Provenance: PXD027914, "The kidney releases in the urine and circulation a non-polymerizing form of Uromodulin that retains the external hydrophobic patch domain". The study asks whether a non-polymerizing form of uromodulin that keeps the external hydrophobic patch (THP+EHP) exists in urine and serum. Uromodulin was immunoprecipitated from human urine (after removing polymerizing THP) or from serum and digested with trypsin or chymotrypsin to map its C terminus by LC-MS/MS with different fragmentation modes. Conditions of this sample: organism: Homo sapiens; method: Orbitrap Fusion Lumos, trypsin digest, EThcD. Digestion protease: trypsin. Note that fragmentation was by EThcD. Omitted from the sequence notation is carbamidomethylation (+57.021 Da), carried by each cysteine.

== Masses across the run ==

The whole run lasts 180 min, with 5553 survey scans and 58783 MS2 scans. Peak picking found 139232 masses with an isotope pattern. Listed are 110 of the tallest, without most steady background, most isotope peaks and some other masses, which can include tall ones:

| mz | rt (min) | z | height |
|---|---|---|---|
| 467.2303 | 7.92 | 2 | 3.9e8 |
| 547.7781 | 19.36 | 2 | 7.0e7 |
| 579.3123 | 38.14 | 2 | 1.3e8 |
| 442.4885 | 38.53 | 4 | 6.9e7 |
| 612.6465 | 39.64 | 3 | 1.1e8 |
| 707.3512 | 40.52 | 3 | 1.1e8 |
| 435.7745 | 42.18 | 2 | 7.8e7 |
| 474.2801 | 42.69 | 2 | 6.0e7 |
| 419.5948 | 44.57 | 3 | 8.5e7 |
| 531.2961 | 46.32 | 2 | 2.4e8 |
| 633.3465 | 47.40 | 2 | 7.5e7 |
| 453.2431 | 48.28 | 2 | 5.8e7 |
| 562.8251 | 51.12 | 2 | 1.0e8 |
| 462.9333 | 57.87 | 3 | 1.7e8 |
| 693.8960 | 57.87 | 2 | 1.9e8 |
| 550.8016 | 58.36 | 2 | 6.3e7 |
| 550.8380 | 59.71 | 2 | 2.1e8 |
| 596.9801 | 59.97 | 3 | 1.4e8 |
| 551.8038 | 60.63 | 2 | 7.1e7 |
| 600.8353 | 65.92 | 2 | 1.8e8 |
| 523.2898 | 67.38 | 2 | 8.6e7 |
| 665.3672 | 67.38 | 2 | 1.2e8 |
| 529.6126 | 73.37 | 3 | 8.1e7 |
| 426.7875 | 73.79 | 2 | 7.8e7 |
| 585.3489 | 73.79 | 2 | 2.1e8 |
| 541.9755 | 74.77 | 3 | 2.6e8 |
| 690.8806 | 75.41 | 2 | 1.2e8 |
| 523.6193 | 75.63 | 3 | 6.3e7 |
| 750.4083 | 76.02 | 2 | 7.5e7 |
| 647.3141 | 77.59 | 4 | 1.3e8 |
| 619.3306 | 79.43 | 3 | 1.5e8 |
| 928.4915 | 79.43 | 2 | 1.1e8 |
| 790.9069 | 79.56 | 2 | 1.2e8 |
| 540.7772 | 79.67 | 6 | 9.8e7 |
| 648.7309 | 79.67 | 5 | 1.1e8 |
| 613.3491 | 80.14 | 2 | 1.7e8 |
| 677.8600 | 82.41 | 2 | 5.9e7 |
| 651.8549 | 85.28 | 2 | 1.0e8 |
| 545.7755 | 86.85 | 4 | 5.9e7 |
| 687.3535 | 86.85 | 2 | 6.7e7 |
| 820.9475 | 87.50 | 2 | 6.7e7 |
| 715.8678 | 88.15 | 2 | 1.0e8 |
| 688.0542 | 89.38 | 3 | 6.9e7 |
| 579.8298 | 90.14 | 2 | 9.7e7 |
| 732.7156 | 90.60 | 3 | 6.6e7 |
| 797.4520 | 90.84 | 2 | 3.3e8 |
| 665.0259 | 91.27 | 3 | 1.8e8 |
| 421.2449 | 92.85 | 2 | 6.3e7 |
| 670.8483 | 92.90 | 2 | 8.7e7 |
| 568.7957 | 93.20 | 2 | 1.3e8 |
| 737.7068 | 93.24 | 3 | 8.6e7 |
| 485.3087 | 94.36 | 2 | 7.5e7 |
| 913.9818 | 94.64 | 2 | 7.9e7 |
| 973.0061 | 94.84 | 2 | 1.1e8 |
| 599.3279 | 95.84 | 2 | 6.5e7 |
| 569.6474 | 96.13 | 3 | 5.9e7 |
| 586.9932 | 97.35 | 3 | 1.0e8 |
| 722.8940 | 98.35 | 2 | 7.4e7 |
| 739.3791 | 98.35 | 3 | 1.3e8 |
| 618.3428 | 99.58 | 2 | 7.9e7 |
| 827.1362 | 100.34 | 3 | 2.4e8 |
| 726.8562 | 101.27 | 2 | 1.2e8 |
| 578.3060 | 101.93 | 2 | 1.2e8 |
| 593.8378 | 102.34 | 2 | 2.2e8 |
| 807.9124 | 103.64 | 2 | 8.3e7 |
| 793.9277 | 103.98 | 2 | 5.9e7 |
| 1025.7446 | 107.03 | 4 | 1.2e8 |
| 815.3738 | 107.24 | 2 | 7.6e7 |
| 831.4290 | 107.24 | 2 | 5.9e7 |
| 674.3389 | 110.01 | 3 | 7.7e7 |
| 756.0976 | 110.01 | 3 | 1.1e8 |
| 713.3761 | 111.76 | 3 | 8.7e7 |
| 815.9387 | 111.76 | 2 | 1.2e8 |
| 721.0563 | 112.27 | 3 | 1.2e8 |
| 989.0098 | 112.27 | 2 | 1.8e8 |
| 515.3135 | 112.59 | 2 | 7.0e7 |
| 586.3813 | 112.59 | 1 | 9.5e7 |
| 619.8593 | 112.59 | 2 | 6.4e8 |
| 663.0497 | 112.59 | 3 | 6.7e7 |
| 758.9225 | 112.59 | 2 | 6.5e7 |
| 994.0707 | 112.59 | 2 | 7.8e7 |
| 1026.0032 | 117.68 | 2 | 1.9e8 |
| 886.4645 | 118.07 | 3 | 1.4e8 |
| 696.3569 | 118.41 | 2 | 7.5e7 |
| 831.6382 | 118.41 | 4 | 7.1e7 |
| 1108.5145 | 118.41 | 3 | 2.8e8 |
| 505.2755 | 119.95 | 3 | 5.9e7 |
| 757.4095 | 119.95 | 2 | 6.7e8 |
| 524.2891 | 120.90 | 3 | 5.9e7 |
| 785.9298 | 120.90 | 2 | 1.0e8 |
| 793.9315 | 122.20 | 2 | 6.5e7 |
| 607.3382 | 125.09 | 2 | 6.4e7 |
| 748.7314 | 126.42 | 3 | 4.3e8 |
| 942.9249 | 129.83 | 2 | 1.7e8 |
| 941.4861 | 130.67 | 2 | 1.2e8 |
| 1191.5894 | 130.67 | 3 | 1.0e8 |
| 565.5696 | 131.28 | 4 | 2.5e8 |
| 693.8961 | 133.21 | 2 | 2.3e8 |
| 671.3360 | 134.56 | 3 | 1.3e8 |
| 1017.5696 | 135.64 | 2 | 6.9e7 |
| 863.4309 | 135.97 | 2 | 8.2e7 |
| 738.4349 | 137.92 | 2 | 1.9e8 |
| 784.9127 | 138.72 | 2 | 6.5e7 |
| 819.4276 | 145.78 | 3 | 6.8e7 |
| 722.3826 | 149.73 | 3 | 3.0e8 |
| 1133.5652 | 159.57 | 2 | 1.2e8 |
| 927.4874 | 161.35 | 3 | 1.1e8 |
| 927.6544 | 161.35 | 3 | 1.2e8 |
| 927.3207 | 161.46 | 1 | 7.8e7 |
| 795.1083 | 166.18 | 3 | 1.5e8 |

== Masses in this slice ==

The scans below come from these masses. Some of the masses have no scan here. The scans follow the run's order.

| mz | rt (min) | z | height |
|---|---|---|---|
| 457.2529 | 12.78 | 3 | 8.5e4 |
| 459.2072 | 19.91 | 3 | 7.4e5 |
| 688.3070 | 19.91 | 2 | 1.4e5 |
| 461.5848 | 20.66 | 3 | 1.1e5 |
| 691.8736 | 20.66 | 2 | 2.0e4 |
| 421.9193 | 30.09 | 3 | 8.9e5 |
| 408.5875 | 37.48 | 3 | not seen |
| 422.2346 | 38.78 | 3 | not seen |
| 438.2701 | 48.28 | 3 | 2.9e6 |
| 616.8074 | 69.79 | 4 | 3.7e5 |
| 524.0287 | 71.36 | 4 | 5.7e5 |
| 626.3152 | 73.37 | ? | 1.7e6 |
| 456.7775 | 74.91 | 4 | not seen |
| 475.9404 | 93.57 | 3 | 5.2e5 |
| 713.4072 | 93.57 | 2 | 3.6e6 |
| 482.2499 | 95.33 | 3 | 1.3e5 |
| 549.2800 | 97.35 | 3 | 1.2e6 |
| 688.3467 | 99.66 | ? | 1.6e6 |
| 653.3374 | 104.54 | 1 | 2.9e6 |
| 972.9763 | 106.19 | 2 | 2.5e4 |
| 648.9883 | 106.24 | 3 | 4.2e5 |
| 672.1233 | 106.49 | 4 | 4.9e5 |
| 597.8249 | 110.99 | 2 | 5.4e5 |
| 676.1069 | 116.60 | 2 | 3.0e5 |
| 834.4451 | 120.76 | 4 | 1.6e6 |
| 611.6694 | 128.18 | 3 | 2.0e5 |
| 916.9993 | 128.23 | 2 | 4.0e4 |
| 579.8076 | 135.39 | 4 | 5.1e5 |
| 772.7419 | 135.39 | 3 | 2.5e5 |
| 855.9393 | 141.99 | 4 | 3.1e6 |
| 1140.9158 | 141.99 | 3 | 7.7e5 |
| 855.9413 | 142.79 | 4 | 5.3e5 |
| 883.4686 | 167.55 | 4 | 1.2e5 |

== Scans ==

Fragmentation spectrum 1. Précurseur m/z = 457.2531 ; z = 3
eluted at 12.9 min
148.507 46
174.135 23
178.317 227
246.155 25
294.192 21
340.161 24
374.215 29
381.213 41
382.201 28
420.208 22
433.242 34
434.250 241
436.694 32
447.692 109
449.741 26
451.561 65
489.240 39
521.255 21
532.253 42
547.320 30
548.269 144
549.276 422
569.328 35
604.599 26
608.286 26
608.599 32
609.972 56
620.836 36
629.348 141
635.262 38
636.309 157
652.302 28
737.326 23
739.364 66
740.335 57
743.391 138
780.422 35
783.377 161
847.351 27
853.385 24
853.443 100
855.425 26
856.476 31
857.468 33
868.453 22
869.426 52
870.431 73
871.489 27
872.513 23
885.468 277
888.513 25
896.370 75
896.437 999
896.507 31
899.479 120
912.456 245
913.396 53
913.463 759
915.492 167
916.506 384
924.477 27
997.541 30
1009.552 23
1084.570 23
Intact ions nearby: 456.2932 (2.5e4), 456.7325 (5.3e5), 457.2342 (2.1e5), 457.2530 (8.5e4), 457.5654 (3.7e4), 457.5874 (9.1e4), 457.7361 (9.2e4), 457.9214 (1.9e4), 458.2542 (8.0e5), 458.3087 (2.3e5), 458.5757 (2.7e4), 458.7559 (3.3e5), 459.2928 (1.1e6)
Sequences that fit:
- TDKNGIIHTSVGK - 0.90
Ion assignments: z4+ (374.215), z11++ (569.328), c12++ (620.836), c9+ (997.541), z10+ (1009.552), c10+ (1084.570)

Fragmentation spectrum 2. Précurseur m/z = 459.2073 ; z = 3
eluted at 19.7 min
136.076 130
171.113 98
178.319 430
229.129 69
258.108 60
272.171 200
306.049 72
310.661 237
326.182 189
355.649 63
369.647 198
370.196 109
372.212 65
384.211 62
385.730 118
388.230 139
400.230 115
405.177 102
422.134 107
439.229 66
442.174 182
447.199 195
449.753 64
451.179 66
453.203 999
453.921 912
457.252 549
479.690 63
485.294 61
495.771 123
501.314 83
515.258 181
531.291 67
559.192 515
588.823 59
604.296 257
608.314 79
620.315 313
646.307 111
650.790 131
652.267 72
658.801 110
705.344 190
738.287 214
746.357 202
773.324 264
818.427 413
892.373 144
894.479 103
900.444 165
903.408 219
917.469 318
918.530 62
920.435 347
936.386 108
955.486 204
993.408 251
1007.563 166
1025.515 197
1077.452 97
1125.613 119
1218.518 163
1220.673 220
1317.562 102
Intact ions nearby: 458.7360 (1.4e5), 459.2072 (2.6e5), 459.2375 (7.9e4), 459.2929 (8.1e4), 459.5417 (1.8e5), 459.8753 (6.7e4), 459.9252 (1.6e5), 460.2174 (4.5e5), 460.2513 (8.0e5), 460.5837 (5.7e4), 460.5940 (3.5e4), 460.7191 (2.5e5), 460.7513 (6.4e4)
Sequences that fit:
- EDCHLTYGQPR - 0.99
Ion assignments: Y immonium (136.076), y4++ (229.129), y2+ (272.171), y5++ (310.661), b6-H2O++ (369.647), z3+ (384.211), y3+ (400.230), c3+ (422.134), b7-H2O++ (451.179), prec-H2O+++ (453.203), y4+ (457.252), b8-H2O++ (479.690), internal HLTY (515.258), c4+ (559.192), z5+ (604.296), y5+ (620.315), z6+ (705.344), b6-H2O+ (738.287), c6+ (773.324), z7+ (818.427), c7+ (936.386), z8+ (955.486), c8+ (993.408), c10+ (1218.518)

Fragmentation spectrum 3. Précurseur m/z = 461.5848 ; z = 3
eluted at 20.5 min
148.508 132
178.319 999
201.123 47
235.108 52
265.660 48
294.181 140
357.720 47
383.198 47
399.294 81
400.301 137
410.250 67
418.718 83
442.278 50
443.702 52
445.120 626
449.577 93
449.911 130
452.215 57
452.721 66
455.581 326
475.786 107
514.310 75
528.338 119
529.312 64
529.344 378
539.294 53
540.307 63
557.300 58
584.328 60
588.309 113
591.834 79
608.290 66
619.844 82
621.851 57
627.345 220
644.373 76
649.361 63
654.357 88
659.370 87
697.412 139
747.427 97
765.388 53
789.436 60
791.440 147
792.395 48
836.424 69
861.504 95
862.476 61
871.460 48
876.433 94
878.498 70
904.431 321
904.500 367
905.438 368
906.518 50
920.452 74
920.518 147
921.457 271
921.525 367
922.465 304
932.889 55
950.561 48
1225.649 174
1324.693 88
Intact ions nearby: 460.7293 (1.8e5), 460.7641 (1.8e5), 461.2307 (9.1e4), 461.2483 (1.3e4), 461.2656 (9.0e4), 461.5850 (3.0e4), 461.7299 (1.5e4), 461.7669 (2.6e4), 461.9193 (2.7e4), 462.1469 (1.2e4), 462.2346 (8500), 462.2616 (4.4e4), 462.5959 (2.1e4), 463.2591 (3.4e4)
Sequences that fit:
- EASERPLASPAVR - 0.98
Ion assignments: b7-H2O++ (383.198), b8-H2O++ (418.718), y4+ (442.278), prec-H2O+++ (455.581), z9++ (475.786), y5+ (529.312), z10++ (540.307), z6+ (584.328), y11++ (591.834), y12++ (627.345), z7+ (697.412), b7-H2O+ (765.388), b8-H2O+ (836.424), c8+ (871.460), z9+ (950.561), c12+ (1225.649)

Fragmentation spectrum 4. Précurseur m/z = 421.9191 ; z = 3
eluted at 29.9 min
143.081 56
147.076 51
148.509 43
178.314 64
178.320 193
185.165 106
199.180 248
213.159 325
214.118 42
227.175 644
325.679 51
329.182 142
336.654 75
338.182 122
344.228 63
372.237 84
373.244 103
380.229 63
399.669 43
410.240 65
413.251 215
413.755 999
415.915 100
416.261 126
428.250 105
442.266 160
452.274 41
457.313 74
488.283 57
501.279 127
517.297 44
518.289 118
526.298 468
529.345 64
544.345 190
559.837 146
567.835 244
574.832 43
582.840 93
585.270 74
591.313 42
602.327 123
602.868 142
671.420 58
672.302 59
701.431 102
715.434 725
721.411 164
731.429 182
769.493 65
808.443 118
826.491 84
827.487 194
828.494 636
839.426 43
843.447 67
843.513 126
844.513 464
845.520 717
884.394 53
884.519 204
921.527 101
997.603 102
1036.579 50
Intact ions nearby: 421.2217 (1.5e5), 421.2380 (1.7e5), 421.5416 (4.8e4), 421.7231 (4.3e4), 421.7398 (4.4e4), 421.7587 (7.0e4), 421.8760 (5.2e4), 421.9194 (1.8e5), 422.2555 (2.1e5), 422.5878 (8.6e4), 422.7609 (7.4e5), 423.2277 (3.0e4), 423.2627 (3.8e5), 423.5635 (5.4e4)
Sequences that fit:
- VLNISKPDLHK - 0.99
Ion assignments: a2+ (185.165), b2+ (213.159), c3+ (344.228), y3-NH3+ (380.229), prec-H2O+++ (415.915), internal LNIS (428.250), c4+ (457.313), y9-H2O++ (517.297), z9++ (518.289), y9++ (526.298), c5+ (544.345), c10++ (567.835), z10++ (574.832), y10++ (582.840), z6+ (721.411), c7+ (769.493), z7+ (808.443), c8+ (884.519), z8+ (921.527), c9+ (997.603), z9+H+ (1036.579)

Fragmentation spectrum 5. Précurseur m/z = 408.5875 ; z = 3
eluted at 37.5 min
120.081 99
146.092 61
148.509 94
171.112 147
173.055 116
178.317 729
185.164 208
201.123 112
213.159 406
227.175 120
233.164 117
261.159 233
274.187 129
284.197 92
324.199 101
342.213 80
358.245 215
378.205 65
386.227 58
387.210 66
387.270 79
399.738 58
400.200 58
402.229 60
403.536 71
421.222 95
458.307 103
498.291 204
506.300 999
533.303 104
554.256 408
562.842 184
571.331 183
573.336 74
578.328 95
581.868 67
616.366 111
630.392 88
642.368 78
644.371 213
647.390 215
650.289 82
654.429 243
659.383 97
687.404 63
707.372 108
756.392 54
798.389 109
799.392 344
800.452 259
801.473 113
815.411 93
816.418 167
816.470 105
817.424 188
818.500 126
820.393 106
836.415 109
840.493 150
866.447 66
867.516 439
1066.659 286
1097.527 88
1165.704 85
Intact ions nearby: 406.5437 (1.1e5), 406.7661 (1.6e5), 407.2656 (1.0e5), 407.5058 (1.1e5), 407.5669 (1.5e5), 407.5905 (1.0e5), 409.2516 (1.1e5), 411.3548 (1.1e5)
Sequences that fit:
- VLAGKPAEGLIR - 0.99
Ion assignments: a2+ (185.164), b2+ (213.159), b3+ (284.197), c4+ (358.245), y4+ (458.307), z10++ (498.291), y10++ (506.300), y11++ (562.842), z5+ (571.331), z6+ (642.368), c7+ (654.429), c9+ (840.493), z8+ (867.516), c11+ (1066.659)

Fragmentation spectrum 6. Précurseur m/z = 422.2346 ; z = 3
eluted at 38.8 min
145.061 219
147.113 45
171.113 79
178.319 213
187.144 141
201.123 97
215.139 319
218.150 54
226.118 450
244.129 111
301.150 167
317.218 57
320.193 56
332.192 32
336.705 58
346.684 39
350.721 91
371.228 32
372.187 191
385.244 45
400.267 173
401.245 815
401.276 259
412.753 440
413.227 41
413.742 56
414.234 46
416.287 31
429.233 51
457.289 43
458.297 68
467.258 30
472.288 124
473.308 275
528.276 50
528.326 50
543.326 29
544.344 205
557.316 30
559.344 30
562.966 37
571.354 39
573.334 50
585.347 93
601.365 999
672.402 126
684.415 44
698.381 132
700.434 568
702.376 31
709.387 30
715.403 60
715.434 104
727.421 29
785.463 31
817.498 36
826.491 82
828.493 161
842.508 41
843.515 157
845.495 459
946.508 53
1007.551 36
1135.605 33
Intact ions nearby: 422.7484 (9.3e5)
Sequences that fit:
- KSSFLEGAIGQK - 0.45
- KSSFLEGALGQK - 0.45
The I/L forms fit the peaks equally well.
Ion assignments (first sequence): y1+ (147.113), c3+ (320.193), y3+ (332.192), b6++ (346.684), c4+ (467.258), z6+ (557.316), y6+ (573.334), y7+ (702.376), c6+ (709.387), z9+ (946.508), c10+ (1007.551), c11+ (1135.605)

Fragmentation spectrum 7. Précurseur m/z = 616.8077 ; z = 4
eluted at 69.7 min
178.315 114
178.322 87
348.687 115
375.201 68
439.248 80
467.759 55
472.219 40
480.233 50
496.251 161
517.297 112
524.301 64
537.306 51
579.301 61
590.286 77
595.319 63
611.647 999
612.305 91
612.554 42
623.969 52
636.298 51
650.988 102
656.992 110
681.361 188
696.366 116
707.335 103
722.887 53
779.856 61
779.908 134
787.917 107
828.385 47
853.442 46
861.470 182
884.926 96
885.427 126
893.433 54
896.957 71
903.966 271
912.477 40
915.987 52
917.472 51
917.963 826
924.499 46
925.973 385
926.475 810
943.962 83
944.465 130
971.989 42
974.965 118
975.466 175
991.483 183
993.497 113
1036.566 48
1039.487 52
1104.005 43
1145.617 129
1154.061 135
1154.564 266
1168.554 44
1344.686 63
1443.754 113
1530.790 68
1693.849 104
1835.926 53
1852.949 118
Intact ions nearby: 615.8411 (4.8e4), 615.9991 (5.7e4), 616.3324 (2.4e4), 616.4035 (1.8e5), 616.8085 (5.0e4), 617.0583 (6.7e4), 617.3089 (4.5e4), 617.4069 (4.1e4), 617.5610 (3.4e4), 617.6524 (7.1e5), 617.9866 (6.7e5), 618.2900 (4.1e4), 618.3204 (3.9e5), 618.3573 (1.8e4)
Sequences that fit:
- LKEEYKVECSYEPITVYSAR - 0.99
Ion assignments: y6++ (348.687), z4+ (480.233), y4+ (496.251), c4+ (517.297), z5+ (579.301), b9++ (590.286), y5+ (595.319), prec-H2O++++ (612.305), prec-NH3++++ (612.554), b15+++ (623.969), b16+++ (656.992), y6+ (696.366), b12++ (779.856), b13++ (828.385), b14++ (884.926), b14++ isotope (885.427), c14++ (893.433), c15++ (943.962), c15++ isotope (944.465), z16++ (974.965), z16++ isotope (975.466), c16++ (993.497), c8+ (1036.566), z17++ (1039.487), z18++ (1104.005), c19++ (1154.061), c19++ isotope (1154.564)

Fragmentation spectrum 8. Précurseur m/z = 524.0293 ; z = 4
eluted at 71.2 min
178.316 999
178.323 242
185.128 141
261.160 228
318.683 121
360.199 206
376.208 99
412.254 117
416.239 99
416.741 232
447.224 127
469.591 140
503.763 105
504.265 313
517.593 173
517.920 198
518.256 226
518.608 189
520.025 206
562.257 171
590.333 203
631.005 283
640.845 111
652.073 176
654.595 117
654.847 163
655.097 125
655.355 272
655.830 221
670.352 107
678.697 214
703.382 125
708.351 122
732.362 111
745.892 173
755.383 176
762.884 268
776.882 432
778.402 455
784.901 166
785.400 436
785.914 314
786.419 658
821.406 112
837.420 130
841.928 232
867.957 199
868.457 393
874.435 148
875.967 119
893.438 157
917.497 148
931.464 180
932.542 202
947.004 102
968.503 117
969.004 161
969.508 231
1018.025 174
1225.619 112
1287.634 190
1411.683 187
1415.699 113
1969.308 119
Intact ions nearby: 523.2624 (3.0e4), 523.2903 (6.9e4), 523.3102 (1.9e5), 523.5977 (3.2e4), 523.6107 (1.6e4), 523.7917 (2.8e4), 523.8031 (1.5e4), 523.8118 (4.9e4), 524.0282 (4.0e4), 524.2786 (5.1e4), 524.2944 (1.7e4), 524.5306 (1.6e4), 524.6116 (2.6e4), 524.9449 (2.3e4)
Sequences that fit:
- ADRFPTPEQLDQLPGRPR - 0.99
Ion assignments: c3+ (360.199), z3+ (412.254), y10++ (590.333), z16+++ (631.005), y11++ (654.847), y12++ (703.382), c12++ (708.351), z13++ (745.892), b7+ (785.400), c15++ (841.928), z15++ (867.957), z15++ isotope (868.457), y15++ (875.967), c8+ (931.464), c17++ (968.503), c17++ isotope (969.004), c17++ 2nd isotope (969.508), c11+ (1287.634), c12+ (1415.699)

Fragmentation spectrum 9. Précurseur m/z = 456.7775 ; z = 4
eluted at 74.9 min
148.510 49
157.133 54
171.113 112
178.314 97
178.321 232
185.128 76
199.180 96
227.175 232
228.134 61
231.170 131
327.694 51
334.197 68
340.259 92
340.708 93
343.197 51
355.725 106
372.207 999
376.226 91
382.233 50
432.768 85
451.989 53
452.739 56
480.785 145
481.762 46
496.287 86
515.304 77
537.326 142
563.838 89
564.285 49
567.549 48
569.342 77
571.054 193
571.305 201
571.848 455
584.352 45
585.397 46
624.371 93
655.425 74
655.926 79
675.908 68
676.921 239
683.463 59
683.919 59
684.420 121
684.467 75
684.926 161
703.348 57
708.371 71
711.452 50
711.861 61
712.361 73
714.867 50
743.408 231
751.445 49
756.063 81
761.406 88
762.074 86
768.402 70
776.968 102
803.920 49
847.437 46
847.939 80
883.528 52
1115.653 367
Sequences that fit:
- RPLELAAIYARPLAAAK - 0.35
Ion assignments: b6++ (340.708), y4-NH3+ (343.197), z7++ (355.725), b7++ (376.226), y11+++ (382.233), b8++ (432.768), y9++ (480.785), b4+ (496.287), y10++ (537.326), z7+H+ (711.452), b7+ (751.445), c14++ (776.968), c10+ (1115.653)

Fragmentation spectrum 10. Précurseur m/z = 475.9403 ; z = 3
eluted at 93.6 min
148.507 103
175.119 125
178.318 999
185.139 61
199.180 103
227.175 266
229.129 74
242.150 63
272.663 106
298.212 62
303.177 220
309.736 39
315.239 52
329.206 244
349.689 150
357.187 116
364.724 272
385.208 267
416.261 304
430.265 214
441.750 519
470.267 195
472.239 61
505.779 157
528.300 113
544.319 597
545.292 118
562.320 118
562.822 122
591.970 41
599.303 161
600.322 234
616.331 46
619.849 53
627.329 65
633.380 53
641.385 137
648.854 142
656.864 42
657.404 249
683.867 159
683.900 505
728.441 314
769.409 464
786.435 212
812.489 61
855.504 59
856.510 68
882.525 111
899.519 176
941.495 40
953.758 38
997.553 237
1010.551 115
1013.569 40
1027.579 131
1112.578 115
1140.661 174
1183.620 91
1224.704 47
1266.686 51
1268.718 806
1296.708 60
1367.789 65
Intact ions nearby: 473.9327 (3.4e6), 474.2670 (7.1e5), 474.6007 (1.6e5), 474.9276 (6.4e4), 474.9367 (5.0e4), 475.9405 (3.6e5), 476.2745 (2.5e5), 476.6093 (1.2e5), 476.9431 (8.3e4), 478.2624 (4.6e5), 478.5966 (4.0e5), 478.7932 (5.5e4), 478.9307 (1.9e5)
Sequences that fit:
- LLADDAVALQLQR - 0.99
Ion assignments: y1+ (175.119), a2+ (199.180), b2+ (227.175), internal LQ (242.150), y4++ (272.663), b3+ (298.212), y2+ (303.177), c3+ (315.239), y5++ (329.206), y6++ (364.724), y3+ (416.261), c4+ (430.265), prec-NH3+++ (470.267), z4+ (528.300), y4+ (544.319), c5+ (545.292), b6+ (599.303), y11++ (600.322), c6+ (616.331), z5+ (641.385), z12++ (648.854), y12++ (656.864), y5+ (657.404), y6+ (728.441), b8+ (769.409), c8+ (786.435), z8+ (882.525), c9+ (899.519), z9+ (997.553), b10+ (1010.551), y9+ (1013.569), c10+ (1027.579), z10+ (1112.578), c11+ (1140.661), z11+ (1183.620), c12+ (1268.718), z12+ (1296.708)

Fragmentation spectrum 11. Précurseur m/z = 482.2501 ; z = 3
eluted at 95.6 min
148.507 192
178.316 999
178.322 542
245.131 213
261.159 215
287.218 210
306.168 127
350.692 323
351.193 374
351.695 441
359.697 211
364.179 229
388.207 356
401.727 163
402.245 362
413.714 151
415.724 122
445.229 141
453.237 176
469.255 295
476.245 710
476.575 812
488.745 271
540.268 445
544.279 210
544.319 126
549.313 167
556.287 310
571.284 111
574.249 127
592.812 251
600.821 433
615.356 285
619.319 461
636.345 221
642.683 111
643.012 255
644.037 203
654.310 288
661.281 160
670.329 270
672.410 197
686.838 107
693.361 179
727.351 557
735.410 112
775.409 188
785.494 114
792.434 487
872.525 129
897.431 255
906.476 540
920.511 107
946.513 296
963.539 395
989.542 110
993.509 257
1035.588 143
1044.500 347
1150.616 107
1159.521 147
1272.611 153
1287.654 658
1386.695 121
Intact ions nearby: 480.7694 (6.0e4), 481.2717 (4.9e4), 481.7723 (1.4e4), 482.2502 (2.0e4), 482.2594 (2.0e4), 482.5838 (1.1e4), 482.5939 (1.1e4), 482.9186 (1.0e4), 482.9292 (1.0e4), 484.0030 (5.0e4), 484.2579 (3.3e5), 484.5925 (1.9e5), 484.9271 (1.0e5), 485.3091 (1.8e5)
Sequences that fit:
- RLDFSVGNSFFR - 0.99
Ion assignments: c2+ (287.218), z2+ (306.168), b6-H2O++ (350.692), b6++ (359.697), y6++ (364.179), b7++ (388.207), c3+ (402.245), y7++ (413.714), b8++ (445.229), z3+ (453.237), y3+ (469.255), prec-H2O+++ (476.245), prec-NH3+++ (476.575), b9++ (488.745), z4+ (540.268), c4+ (549.313), y4+ (556.287), b5+ (619.319), c5+ (636.345), z5+ (654.310), y5+ (670.329), y6+ (727.351), c6+ (735.410), b7+ (775.409), c7+ (792.434), z8+ (897.431), c8+ (906.476), c9+ (993.509), z9+ (1044.500), z10+ (1159.521), z11+ (1272.611), c11+ (1287.654)

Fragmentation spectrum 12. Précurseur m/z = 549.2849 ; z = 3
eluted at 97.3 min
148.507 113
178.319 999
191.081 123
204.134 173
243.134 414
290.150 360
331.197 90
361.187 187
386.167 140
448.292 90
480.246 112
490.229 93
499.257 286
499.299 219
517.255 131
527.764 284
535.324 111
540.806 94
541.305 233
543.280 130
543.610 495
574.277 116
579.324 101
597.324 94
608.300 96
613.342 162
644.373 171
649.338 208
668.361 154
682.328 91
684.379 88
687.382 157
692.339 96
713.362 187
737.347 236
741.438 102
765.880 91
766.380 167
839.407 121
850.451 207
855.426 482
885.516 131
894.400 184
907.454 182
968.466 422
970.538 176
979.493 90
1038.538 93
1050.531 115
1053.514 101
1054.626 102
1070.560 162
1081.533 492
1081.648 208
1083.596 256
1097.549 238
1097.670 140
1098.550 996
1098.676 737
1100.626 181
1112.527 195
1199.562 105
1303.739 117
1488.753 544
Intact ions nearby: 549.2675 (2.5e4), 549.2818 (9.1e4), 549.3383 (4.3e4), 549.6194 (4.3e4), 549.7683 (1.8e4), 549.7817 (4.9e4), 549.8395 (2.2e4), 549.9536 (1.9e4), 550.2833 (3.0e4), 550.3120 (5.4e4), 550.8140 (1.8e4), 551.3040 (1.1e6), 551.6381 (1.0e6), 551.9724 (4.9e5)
Sequences that fit:
- VALFSMPSEANPVQR - 0.99
Ion assignments: c4+ (448.292), y9++ (499.257), y4+ (499.299), c5+ (535.324), prec-H2O+++ (543.280), prec-NH3+++ (543.610), z5+ (597.324), y11++ (608.300), y5+ (613.342), b6+ (649.338), z6+ (668.361), y6+ (684.379), z14++ (765.880), z14++ isotope (766.380), c8+ (850.451), c9+ (979.493), c10+ (1050.531), z10+ (1112.527), z11+ (1199.562), c14+ (1488.753)

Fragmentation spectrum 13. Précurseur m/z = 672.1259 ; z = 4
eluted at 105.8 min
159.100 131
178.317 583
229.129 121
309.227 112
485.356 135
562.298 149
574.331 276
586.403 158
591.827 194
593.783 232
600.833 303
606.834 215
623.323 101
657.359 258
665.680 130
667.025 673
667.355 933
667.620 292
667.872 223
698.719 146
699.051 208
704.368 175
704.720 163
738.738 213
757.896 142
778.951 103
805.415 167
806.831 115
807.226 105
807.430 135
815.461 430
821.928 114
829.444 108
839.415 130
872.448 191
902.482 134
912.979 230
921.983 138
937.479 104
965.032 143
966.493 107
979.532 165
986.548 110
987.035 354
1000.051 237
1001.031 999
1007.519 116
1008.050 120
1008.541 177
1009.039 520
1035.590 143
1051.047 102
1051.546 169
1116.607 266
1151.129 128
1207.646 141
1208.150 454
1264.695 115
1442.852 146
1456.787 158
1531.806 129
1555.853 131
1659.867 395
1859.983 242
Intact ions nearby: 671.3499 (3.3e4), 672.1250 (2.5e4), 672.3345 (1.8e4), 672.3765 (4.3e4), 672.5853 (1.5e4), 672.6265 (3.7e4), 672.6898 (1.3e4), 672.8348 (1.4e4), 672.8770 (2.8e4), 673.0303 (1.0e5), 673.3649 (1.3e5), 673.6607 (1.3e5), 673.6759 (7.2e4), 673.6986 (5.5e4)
Sequences that fit:
- RVVITGLGIVSCLGNDKETVTANLR - 0.98
Ion assignments: z1+ (159.100), c4+ (485.356), y5+ (574.331), c5+ (586.403), prec-H2O++++ (667.620), prec-NH3++++ (667.872), b20+++ (704.720), c15++ (778.951), y15++ (839.415), z17++ (937.479), c18++ (965.032), z20++ (1051.047), z20++ isotope (1051.546), c22++ (1151.129), z23++ (1207.646), c23++ (1208.150), c24++ (1264.695), c14+ (1442.852)

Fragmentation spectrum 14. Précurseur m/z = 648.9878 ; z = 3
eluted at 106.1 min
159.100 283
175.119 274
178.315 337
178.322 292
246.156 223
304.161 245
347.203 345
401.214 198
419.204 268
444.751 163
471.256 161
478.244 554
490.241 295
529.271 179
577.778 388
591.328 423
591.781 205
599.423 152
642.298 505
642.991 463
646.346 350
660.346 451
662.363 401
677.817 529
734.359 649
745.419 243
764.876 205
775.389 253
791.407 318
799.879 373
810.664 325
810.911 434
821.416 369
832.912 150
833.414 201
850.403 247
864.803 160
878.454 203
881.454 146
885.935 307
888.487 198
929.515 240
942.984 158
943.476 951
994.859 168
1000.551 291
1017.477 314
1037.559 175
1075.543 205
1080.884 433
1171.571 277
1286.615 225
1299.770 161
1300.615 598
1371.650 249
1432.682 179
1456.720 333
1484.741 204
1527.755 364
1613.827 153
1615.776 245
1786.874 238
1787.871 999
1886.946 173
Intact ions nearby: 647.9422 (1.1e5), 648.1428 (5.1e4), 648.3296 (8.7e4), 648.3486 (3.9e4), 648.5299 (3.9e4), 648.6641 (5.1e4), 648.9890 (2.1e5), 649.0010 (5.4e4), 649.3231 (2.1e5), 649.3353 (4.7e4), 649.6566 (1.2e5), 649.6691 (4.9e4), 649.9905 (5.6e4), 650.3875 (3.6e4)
Sequences that fit:
- YTHALGDPADIEAIMTAR - 0.99
Ion assignments: z1+ (159.100), y1+ (175.119), y2+ (246.156), y3+ (347.203), c3+ (419.204), y4+ (478.244), c4+ (490.241), b11++ (577.778), y5+ (591.328), b12++ (642.298), z6+ (646.346), c6+ (660.346), y6+ (662.363), b13++ (677.817), b14++ (734.359), z7+ (775.389), y7+ (791.407), b15++ (799.879), z16++ (832.912), z16++ isotope (833.414), b16++ (850.403), z10+H+ (1075.543), c11+ (1171.571), z12+ (1286.615), c12+ (1300.615), c13+ (1371.650), z14+ (1456.720), c14+ (1484.741), z15+ (1527.755), c15+ (1615.776), c17+ (1787.871)

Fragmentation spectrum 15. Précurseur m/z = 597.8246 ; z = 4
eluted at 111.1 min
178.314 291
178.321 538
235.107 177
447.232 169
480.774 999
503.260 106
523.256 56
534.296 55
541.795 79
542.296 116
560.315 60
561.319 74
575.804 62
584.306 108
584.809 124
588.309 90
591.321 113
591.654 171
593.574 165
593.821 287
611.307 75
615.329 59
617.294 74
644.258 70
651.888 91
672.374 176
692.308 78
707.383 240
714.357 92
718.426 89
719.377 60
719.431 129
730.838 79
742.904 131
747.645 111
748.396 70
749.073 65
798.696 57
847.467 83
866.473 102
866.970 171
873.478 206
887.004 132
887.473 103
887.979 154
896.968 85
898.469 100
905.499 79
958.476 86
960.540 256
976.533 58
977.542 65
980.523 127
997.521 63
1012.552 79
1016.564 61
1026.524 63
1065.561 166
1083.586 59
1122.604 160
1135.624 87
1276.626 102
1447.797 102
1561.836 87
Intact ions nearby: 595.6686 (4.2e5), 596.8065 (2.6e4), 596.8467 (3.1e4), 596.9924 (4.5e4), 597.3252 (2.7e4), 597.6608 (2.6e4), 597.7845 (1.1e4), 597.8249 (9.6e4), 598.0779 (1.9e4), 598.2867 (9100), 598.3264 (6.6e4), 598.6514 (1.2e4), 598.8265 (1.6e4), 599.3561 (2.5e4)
Sequences that fit: unassigned

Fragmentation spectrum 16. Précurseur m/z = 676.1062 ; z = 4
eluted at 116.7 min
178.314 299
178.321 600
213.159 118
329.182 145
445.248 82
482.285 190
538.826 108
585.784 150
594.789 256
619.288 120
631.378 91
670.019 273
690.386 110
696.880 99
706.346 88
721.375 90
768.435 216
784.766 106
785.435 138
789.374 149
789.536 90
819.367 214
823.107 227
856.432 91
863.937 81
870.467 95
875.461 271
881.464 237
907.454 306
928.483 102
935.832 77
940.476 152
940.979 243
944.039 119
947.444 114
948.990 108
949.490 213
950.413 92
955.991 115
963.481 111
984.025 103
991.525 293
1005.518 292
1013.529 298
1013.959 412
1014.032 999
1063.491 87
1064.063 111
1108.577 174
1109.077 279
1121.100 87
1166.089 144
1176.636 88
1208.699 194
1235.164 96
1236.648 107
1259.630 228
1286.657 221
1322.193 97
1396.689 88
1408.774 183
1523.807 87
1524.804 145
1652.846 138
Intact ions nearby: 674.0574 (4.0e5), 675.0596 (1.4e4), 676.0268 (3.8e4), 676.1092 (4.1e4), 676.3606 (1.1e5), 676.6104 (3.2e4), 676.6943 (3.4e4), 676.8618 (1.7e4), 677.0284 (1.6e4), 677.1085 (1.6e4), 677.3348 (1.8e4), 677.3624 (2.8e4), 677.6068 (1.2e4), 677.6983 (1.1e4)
Sequences that fit:
- MSDILLSADHASQLALINAHPDLAGK - 0.90
Ion assignments: c6+ (690.386), z7+ (721.375), z23+++ (784.766), z24+++ (823.107), z17++ (870.467), b17-H2O++ (881.464), c18++ (955.991), c9+ (963.481), c19++ (991.525), c21++ (1108.577), c21++ isotope (1109.077), c22++ (1166.089), z23++ (1176.636), c25++ (1286.657)

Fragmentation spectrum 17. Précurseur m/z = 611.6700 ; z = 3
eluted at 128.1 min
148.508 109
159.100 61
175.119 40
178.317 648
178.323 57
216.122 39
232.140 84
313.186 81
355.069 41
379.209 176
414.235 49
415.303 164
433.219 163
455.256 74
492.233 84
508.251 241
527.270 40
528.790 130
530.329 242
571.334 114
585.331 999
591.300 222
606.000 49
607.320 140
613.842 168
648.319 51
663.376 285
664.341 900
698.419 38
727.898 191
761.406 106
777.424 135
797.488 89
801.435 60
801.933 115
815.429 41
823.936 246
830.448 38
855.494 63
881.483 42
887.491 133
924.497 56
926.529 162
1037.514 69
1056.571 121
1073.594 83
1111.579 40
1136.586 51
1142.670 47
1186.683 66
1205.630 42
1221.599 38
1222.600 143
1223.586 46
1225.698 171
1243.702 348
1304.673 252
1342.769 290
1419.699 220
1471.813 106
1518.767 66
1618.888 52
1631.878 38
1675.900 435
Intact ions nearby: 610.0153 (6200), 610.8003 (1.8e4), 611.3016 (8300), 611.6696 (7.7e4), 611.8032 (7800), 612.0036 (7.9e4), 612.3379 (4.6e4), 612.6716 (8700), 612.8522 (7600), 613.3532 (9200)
Sequences that fit:
- GLKVDAPVEFLGVEFGR - 0.99
Ion assignments: z1+ (159.100), y1+ (175.119), z2+ (216.122), y2+ (232.140), y3+ (379.209), internal KVDA (414.235), c4+ (415.303), b9++ (455.256), z4+ (492.233), y4+ (508.251), y9++ (527.270), b10++ (528.790), c5+ (530.329), b11++ (585.331), z5+ (591.300), y5+ (607.320), b12++ (613.842), z6+ (648.319), b13++ (663.376), y6+ (664.341), c7+ (698.419), b14++ (727.898), z7+ (761.406), y7+ (777.424), c8+ (797.488), b15++ (801.435), b15++ isotope (801.933), z15++ (823.936), y8+ (924.497), c9+ (926.529), z9+ (1037.514), b10+ (1056.571), c10+ (1073.594), z10+ (1136.586), c11+ (1186.683), c12+ (1243.702), z12+ (1304.673), c13+ (1342.769), z13+ (1419.699), c14+ (1471.813), z14+ (1518.767), c15+ (1618.888), c16+ (1675.900)

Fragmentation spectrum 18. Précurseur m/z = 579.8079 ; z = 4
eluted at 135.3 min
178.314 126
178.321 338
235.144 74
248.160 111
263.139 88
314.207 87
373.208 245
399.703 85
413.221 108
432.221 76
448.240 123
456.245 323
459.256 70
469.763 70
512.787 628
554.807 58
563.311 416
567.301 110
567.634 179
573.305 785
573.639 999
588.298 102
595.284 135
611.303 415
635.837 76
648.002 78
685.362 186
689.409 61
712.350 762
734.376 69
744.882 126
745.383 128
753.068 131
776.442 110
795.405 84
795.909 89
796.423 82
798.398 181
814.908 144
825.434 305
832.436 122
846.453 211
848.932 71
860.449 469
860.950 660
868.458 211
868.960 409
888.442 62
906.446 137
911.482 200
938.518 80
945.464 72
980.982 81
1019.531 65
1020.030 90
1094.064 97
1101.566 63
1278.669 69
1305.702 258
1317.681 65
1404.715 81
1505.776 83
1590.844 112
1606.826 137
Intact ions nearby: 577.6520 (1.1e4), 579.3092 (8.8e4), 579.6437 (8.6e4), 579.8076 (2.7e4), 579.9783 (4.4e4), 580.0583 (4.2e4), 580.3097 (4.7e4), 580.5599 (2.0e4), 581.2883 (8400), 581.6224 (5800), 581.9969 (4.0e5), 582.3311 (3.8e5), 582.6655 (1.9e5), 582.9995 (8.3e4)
Sequences that fit:
- VYLIDEVHMLSSHSFNALLK - 0.90
Ion assignments: a2+ (235.144), b2+ (263.139), y18+++ (685.362), z6+ (689.409), z19+++ (734.376), z7+ (776.442), c14++ (814.908), b7+ (832.436), z15++ (848.932), c15++ (888.442), z16++ (906.446), c16++ (945.464), c17++ (980.982), z18++ (1019.531), z18++ isotope (1020.030), c19++ (1094.064), c11+ (1317.681), c12+ (1404.715)
Likely co-fragmented peptide: ELAQEVGALLTYEATK, charge 3, m/z 579.31; its peaks: y2+ (248.160), y4+ (448.240), y5+ (611.303), y6+ (712.350), b8+ (798.398), y7+ (825.434), b9+ (911.482), y8+ (938.518)

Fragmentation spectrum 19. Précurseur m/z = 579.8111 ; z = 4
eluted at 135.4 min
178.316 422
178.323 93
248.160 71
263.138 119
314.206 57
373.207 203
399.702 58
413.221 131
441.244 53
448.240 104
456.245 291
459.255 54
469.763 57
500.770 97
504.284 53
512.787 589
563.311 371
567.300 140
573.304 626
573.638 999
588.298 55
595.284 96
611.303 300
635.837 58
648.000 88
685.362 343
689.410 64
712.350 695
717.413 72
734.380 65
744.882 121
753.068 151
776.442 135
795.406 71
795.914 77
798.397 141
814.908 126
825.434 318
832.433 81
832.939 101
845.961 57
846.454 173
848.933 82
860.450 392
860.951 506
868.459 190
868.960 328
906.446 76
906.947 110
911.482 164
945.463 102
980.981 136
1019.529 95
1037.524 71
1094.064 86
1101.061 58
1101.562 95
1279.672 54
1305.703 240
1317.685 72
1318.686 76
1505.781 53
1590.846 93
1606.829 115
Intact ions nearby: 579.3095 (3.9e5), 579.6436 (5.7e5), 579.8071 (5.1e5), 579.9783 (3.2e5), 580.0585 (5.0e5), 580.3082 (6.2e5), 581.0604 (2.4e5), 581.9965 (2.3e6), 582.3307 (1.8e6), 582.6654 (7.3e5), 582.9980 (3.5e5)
The same precursor as scan 18 and at about the same time. Recurring here: scan 18's c19++, y18+++, z6+, z7+, z15++, z16++, z18++ and z19+++.
Sequences that fit:
- VYLIDEVHMLSSHSFNALLK - 0.90
Ion assignments: b2+ (263.138), z9++ (500.770), y18+++ (685.362), z6+ (689.410), z19+++ (734.380), z7+ (776.442), c14++ (814.908), z15++ (848.933), z16++ (906.446), z16++ isotope (906.947), c16++ (945.463), c17++ (980.981), z18++ (1019.529), c18++ (1037.524), c19++ (1094.064), z19++ (1101.061), z19++ isotope (1101.562), c11+ (1317.685), c11+ isotope (1318.686)
Likely co-fragmented peptide: ELAQEVGALLTYEATK, charge 3, m/z 579.31; its peaks: y2+ (248.160), y4+ (448.240), y5+ (611.303), y6+ (712.350), b8+ (798.397), y7+ (825.434), b9+ (911.482)

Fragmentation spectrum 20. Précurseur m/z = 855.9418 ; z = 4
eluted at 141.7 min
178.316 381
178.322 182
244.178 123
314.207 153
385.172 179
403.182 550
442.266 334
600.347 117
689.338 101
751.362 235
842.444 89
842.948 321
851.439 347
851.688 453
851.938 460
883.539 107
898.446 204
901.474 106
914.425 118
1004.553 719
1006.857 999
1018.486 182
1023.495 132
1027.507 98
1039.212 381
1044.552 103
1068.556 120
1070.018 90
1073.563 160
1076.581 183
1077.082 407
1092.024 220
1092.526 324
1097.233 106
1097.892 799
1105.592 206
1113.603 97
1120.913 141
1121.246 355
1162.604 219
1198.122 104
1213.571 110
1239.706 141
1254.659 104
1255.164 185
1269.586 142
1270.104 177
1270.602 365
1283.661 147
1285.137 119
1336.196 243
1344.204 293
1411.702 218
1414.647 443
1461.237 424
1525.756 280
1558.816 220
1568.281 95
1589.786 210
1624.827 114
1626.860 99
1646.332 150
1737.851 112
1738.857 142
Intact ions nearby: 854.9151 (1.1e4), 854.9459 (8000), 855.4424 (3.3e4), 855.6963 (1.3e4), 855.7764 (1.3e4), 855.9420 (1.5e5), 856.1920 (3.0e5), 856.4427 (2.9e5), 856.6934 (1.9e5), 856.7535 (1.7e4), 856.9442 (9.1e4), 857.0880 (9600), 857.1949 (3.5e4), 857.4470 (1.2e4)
Sequences that fit:
- DSSIPFSYIADGSGKPVGYSHDIQLAVVEQLK - 0.99
Ion assignments: z2+ (244.178), b4-H2O+ (385.172), b4+ (403.182), z5+ (600.347), c7+ (751.362), z15++ (842.444), prec-H2O++++ (851.439), prec-NH3++++ (851.688), prec-NH3++++ isotope (851.938), z8+ (883.539), c18++ (898.446), c8+ (914.425), z18++ (1004.553), y28+++ (1006.857), c20++ (1023.495), c9+ (1027.507), z29+++ (1039.212), y29+++ (1044.552), y30+++ (1073.563), z20++ (1076.581), z20++ isotope (1077.082), c21++ (1092.024), c21++ isotope (1092.526), z31+++ (1097.233), c31+++ (1097.892), z22++ (1162.604), z23++ (1198.122), c11+ (1213.571), z11+ (1239.706), z24++ (1254.659), z24++ isotope (1255.164), c12-H+ (1269.586), c24++ (1270.104), c12+ (1270.602), z25++ (1336.196), y25++ (1344.204), c27++ (1411.702), c14+ (1414.647), c29++ (1525.756), c30++ (1589.786), z14+ (1626.860), c31++ (1646.332), c17-H+ (1737.851), c17+ (1738.857)

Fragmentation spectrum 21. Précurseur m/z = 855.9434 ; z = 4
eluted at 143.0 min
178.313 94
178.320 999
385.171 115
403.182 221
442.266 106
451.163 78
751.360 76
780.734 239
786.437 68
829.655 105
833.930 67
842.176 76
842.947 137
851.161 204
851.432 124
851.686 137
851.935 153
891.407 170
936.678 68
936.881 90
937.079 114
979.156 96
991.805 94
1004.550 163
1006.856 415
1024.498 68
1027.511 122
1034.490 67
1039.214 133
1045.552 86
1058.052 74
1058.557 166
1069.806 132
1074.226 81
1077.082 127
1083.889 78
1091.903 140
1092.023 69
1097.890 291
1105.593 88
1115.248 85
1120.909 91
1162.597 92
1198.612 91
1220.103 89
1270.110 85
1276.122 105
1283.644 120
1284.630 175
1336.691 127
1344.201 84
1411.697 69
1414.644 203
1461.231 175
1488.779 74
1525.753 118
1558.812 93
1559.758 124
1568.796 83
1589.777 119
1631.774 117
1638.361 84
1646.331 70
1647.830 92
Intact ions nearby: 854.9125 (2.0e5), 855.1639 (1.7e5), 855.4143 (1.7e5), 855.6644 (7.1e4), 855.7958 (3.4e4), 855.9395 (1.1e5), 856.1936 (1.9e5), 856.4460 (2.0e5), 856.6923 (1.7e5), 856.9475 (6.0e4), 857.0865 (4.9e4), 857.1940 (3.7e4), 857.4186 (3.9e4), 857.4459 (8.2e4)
The same precursor as scan 20. Shared peaks include that scan's c30++, c31++, c31+++, y25++, y28+++, z18++, z22++ and z29+++.
Sequences that fit:
- DSSIPFSYIADGSGKPVGYSHDIQLAVVEQLK - 0.90
Ion assignments: b4-H2O+ (385.171), b4+ (403.182), z8++ (442.266), c7+ (751.360), y22+++ (780.734), prec-H2O++++ (851.432), prec-NH3++++ (851.686), prec-NH3++++ isotope (851.935), z18++ (1004.550), y28+++ (1006.856), c9+ (1027.511), z29+++ (1039.214), c21++ (1092.023), c31+++ (1097.890), z22++ (1162.597), c24++ (1270.110), y25++ (1344.201), c27++ (1411.697), c14+ (1414.644), y27++ (1461.231), c29++ (1525.753), c30++ (1589.777), c31++ (1646.331)

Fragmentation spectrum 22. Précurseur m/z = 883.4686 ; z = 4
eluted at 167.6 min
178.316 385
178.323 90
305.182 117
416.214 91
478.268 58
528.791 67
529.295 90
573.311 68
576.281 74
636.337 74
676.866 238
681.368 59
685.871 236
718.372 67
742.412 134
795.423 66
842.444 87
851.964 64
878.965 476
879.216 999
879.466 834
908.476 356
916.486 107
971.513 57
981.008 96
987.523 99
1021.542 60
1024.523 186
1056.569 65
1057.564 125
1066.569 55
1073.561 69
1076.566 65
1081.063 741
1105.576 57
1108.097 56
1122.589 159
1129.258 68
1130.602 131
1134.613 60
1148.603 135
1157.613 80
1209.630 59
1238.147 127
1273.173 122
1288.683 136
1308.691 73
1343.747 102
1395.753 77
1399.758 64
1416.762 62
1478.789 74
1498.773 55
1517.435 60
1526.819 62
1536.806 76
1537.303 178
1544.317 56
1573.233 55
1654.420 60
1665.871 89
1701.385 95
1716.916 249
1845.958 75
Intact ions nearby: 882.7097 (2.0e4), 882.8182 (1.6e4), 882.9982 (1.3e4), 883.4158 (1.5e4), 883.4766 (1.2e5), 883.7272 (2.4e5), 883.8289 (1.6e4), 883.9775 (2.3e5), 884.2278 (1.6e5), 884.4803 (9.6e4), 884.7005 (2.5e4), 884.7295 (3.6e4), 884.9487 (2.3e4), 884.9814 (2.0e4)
Sequences that fit:
- AMLQDIAVLTGGTVISEEIGLSLESATLENLGSAK - 0.99
Ion assignments: y3+ (305.182), z6+ (573.311), c5+ (576.281), y7+ (718.372), y16++ (795.423), b8+ (842.444), y17++ (851.964), prec-H2O++++ (878.965), prec-NH3++++ (879.216), prec-NH3++++ isotope (879.466), z18++ (908.476), z9+ (916.486), y19++ (981.008), z10+ (987.523), y20++ (1024.523), b10+ (1056.569), y21++ (1081.063), z22++ (1122.589), y24++ (1209.630), y25++ (1238.147), c13+ (1288.683), z30++ (1478.789), y31++ (1544.317), c17+ (1716.916), c18+ (1845.958)

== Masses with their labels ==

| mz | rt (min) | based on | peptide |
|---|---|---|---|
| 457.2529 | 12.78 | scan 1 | TDKNGIIHTSVGK |
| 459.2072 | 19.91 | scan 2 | EDCHLTYGQPR |
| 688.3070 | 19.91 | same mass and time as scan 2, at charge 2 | EDCHLTYGQPR |
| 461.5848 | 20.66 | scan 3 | EASERPLASPAVR |
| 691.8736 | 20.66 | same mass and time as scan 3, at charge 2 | EASERPLASPAVR |
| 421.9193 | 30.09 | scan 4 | VLNISKPDLHK |
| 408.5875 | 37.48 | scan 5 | VLAGKPAEGLIR |
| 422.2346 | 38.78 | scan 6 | KSSFLEGAIGQK (I or L uncertain) |
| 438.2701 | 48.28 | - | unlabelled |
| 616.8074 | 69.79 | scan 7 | LKEEYKVECSYEPITVYSAR |
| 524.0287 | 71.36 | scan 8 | ADRFPTPEQLDQLPGRPR |
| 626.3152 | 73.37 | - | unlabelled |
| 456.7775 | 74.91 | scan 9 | RPLELAAIYARPLAAAK (only a guess) |
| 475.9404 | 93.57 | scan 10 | LLADDAVALQLQR |
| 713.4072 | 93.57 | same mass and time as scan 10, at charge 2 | LLADDAVALQLQR |
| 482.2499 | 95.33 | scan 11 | RLDFSVGNSFFR |
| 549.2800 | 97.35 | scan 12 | VALFSMPSEANPVQR |
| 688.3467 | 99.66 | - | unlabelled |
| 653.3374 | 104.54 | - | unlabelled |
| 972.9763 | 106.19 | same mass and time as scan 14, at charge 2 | YTHALGDPADIEAIMTAR |
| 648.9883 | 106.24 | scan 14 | YTHALGDPADIEAIMTAR |
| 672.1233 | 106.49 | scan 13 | RVVITGLGIVSCLGNDKETVTANLR |
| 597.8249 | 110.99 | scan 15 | unlabelled |
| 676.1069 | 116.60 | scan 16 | MSDILLSADHASQLALINAHPDLAGK |
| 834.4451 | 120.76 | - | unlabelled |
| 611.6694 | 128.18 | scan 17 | GLKVDAPVEFLGVEFGR |
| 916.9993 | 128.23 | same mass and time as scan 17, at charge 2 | GLKVDAPVEFLGVEFGR |
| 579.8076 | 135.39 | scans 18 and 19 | VYLIDEVHMLSSHSFNALLK |
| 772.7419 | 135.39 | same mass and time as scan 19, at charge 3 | VYLIDEVHMLSSHSFNALLK |
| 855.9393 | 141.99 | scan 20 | DSSIPFSYIADGSGKPVGYSHDIQLAVVEQLK |
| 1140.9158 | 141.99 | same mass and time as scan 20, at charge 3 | DSSIPFSYIADGSGKPVGYSHDIQLAVVEQLK |
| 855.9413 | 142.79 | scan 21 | DSSIPFSYIADGSGKPVGYSHDIQLAVVEQLK |
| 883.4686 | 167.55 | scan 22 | AMLQDIAVLTGGTVISEEIGLSLESATLENLGSAK |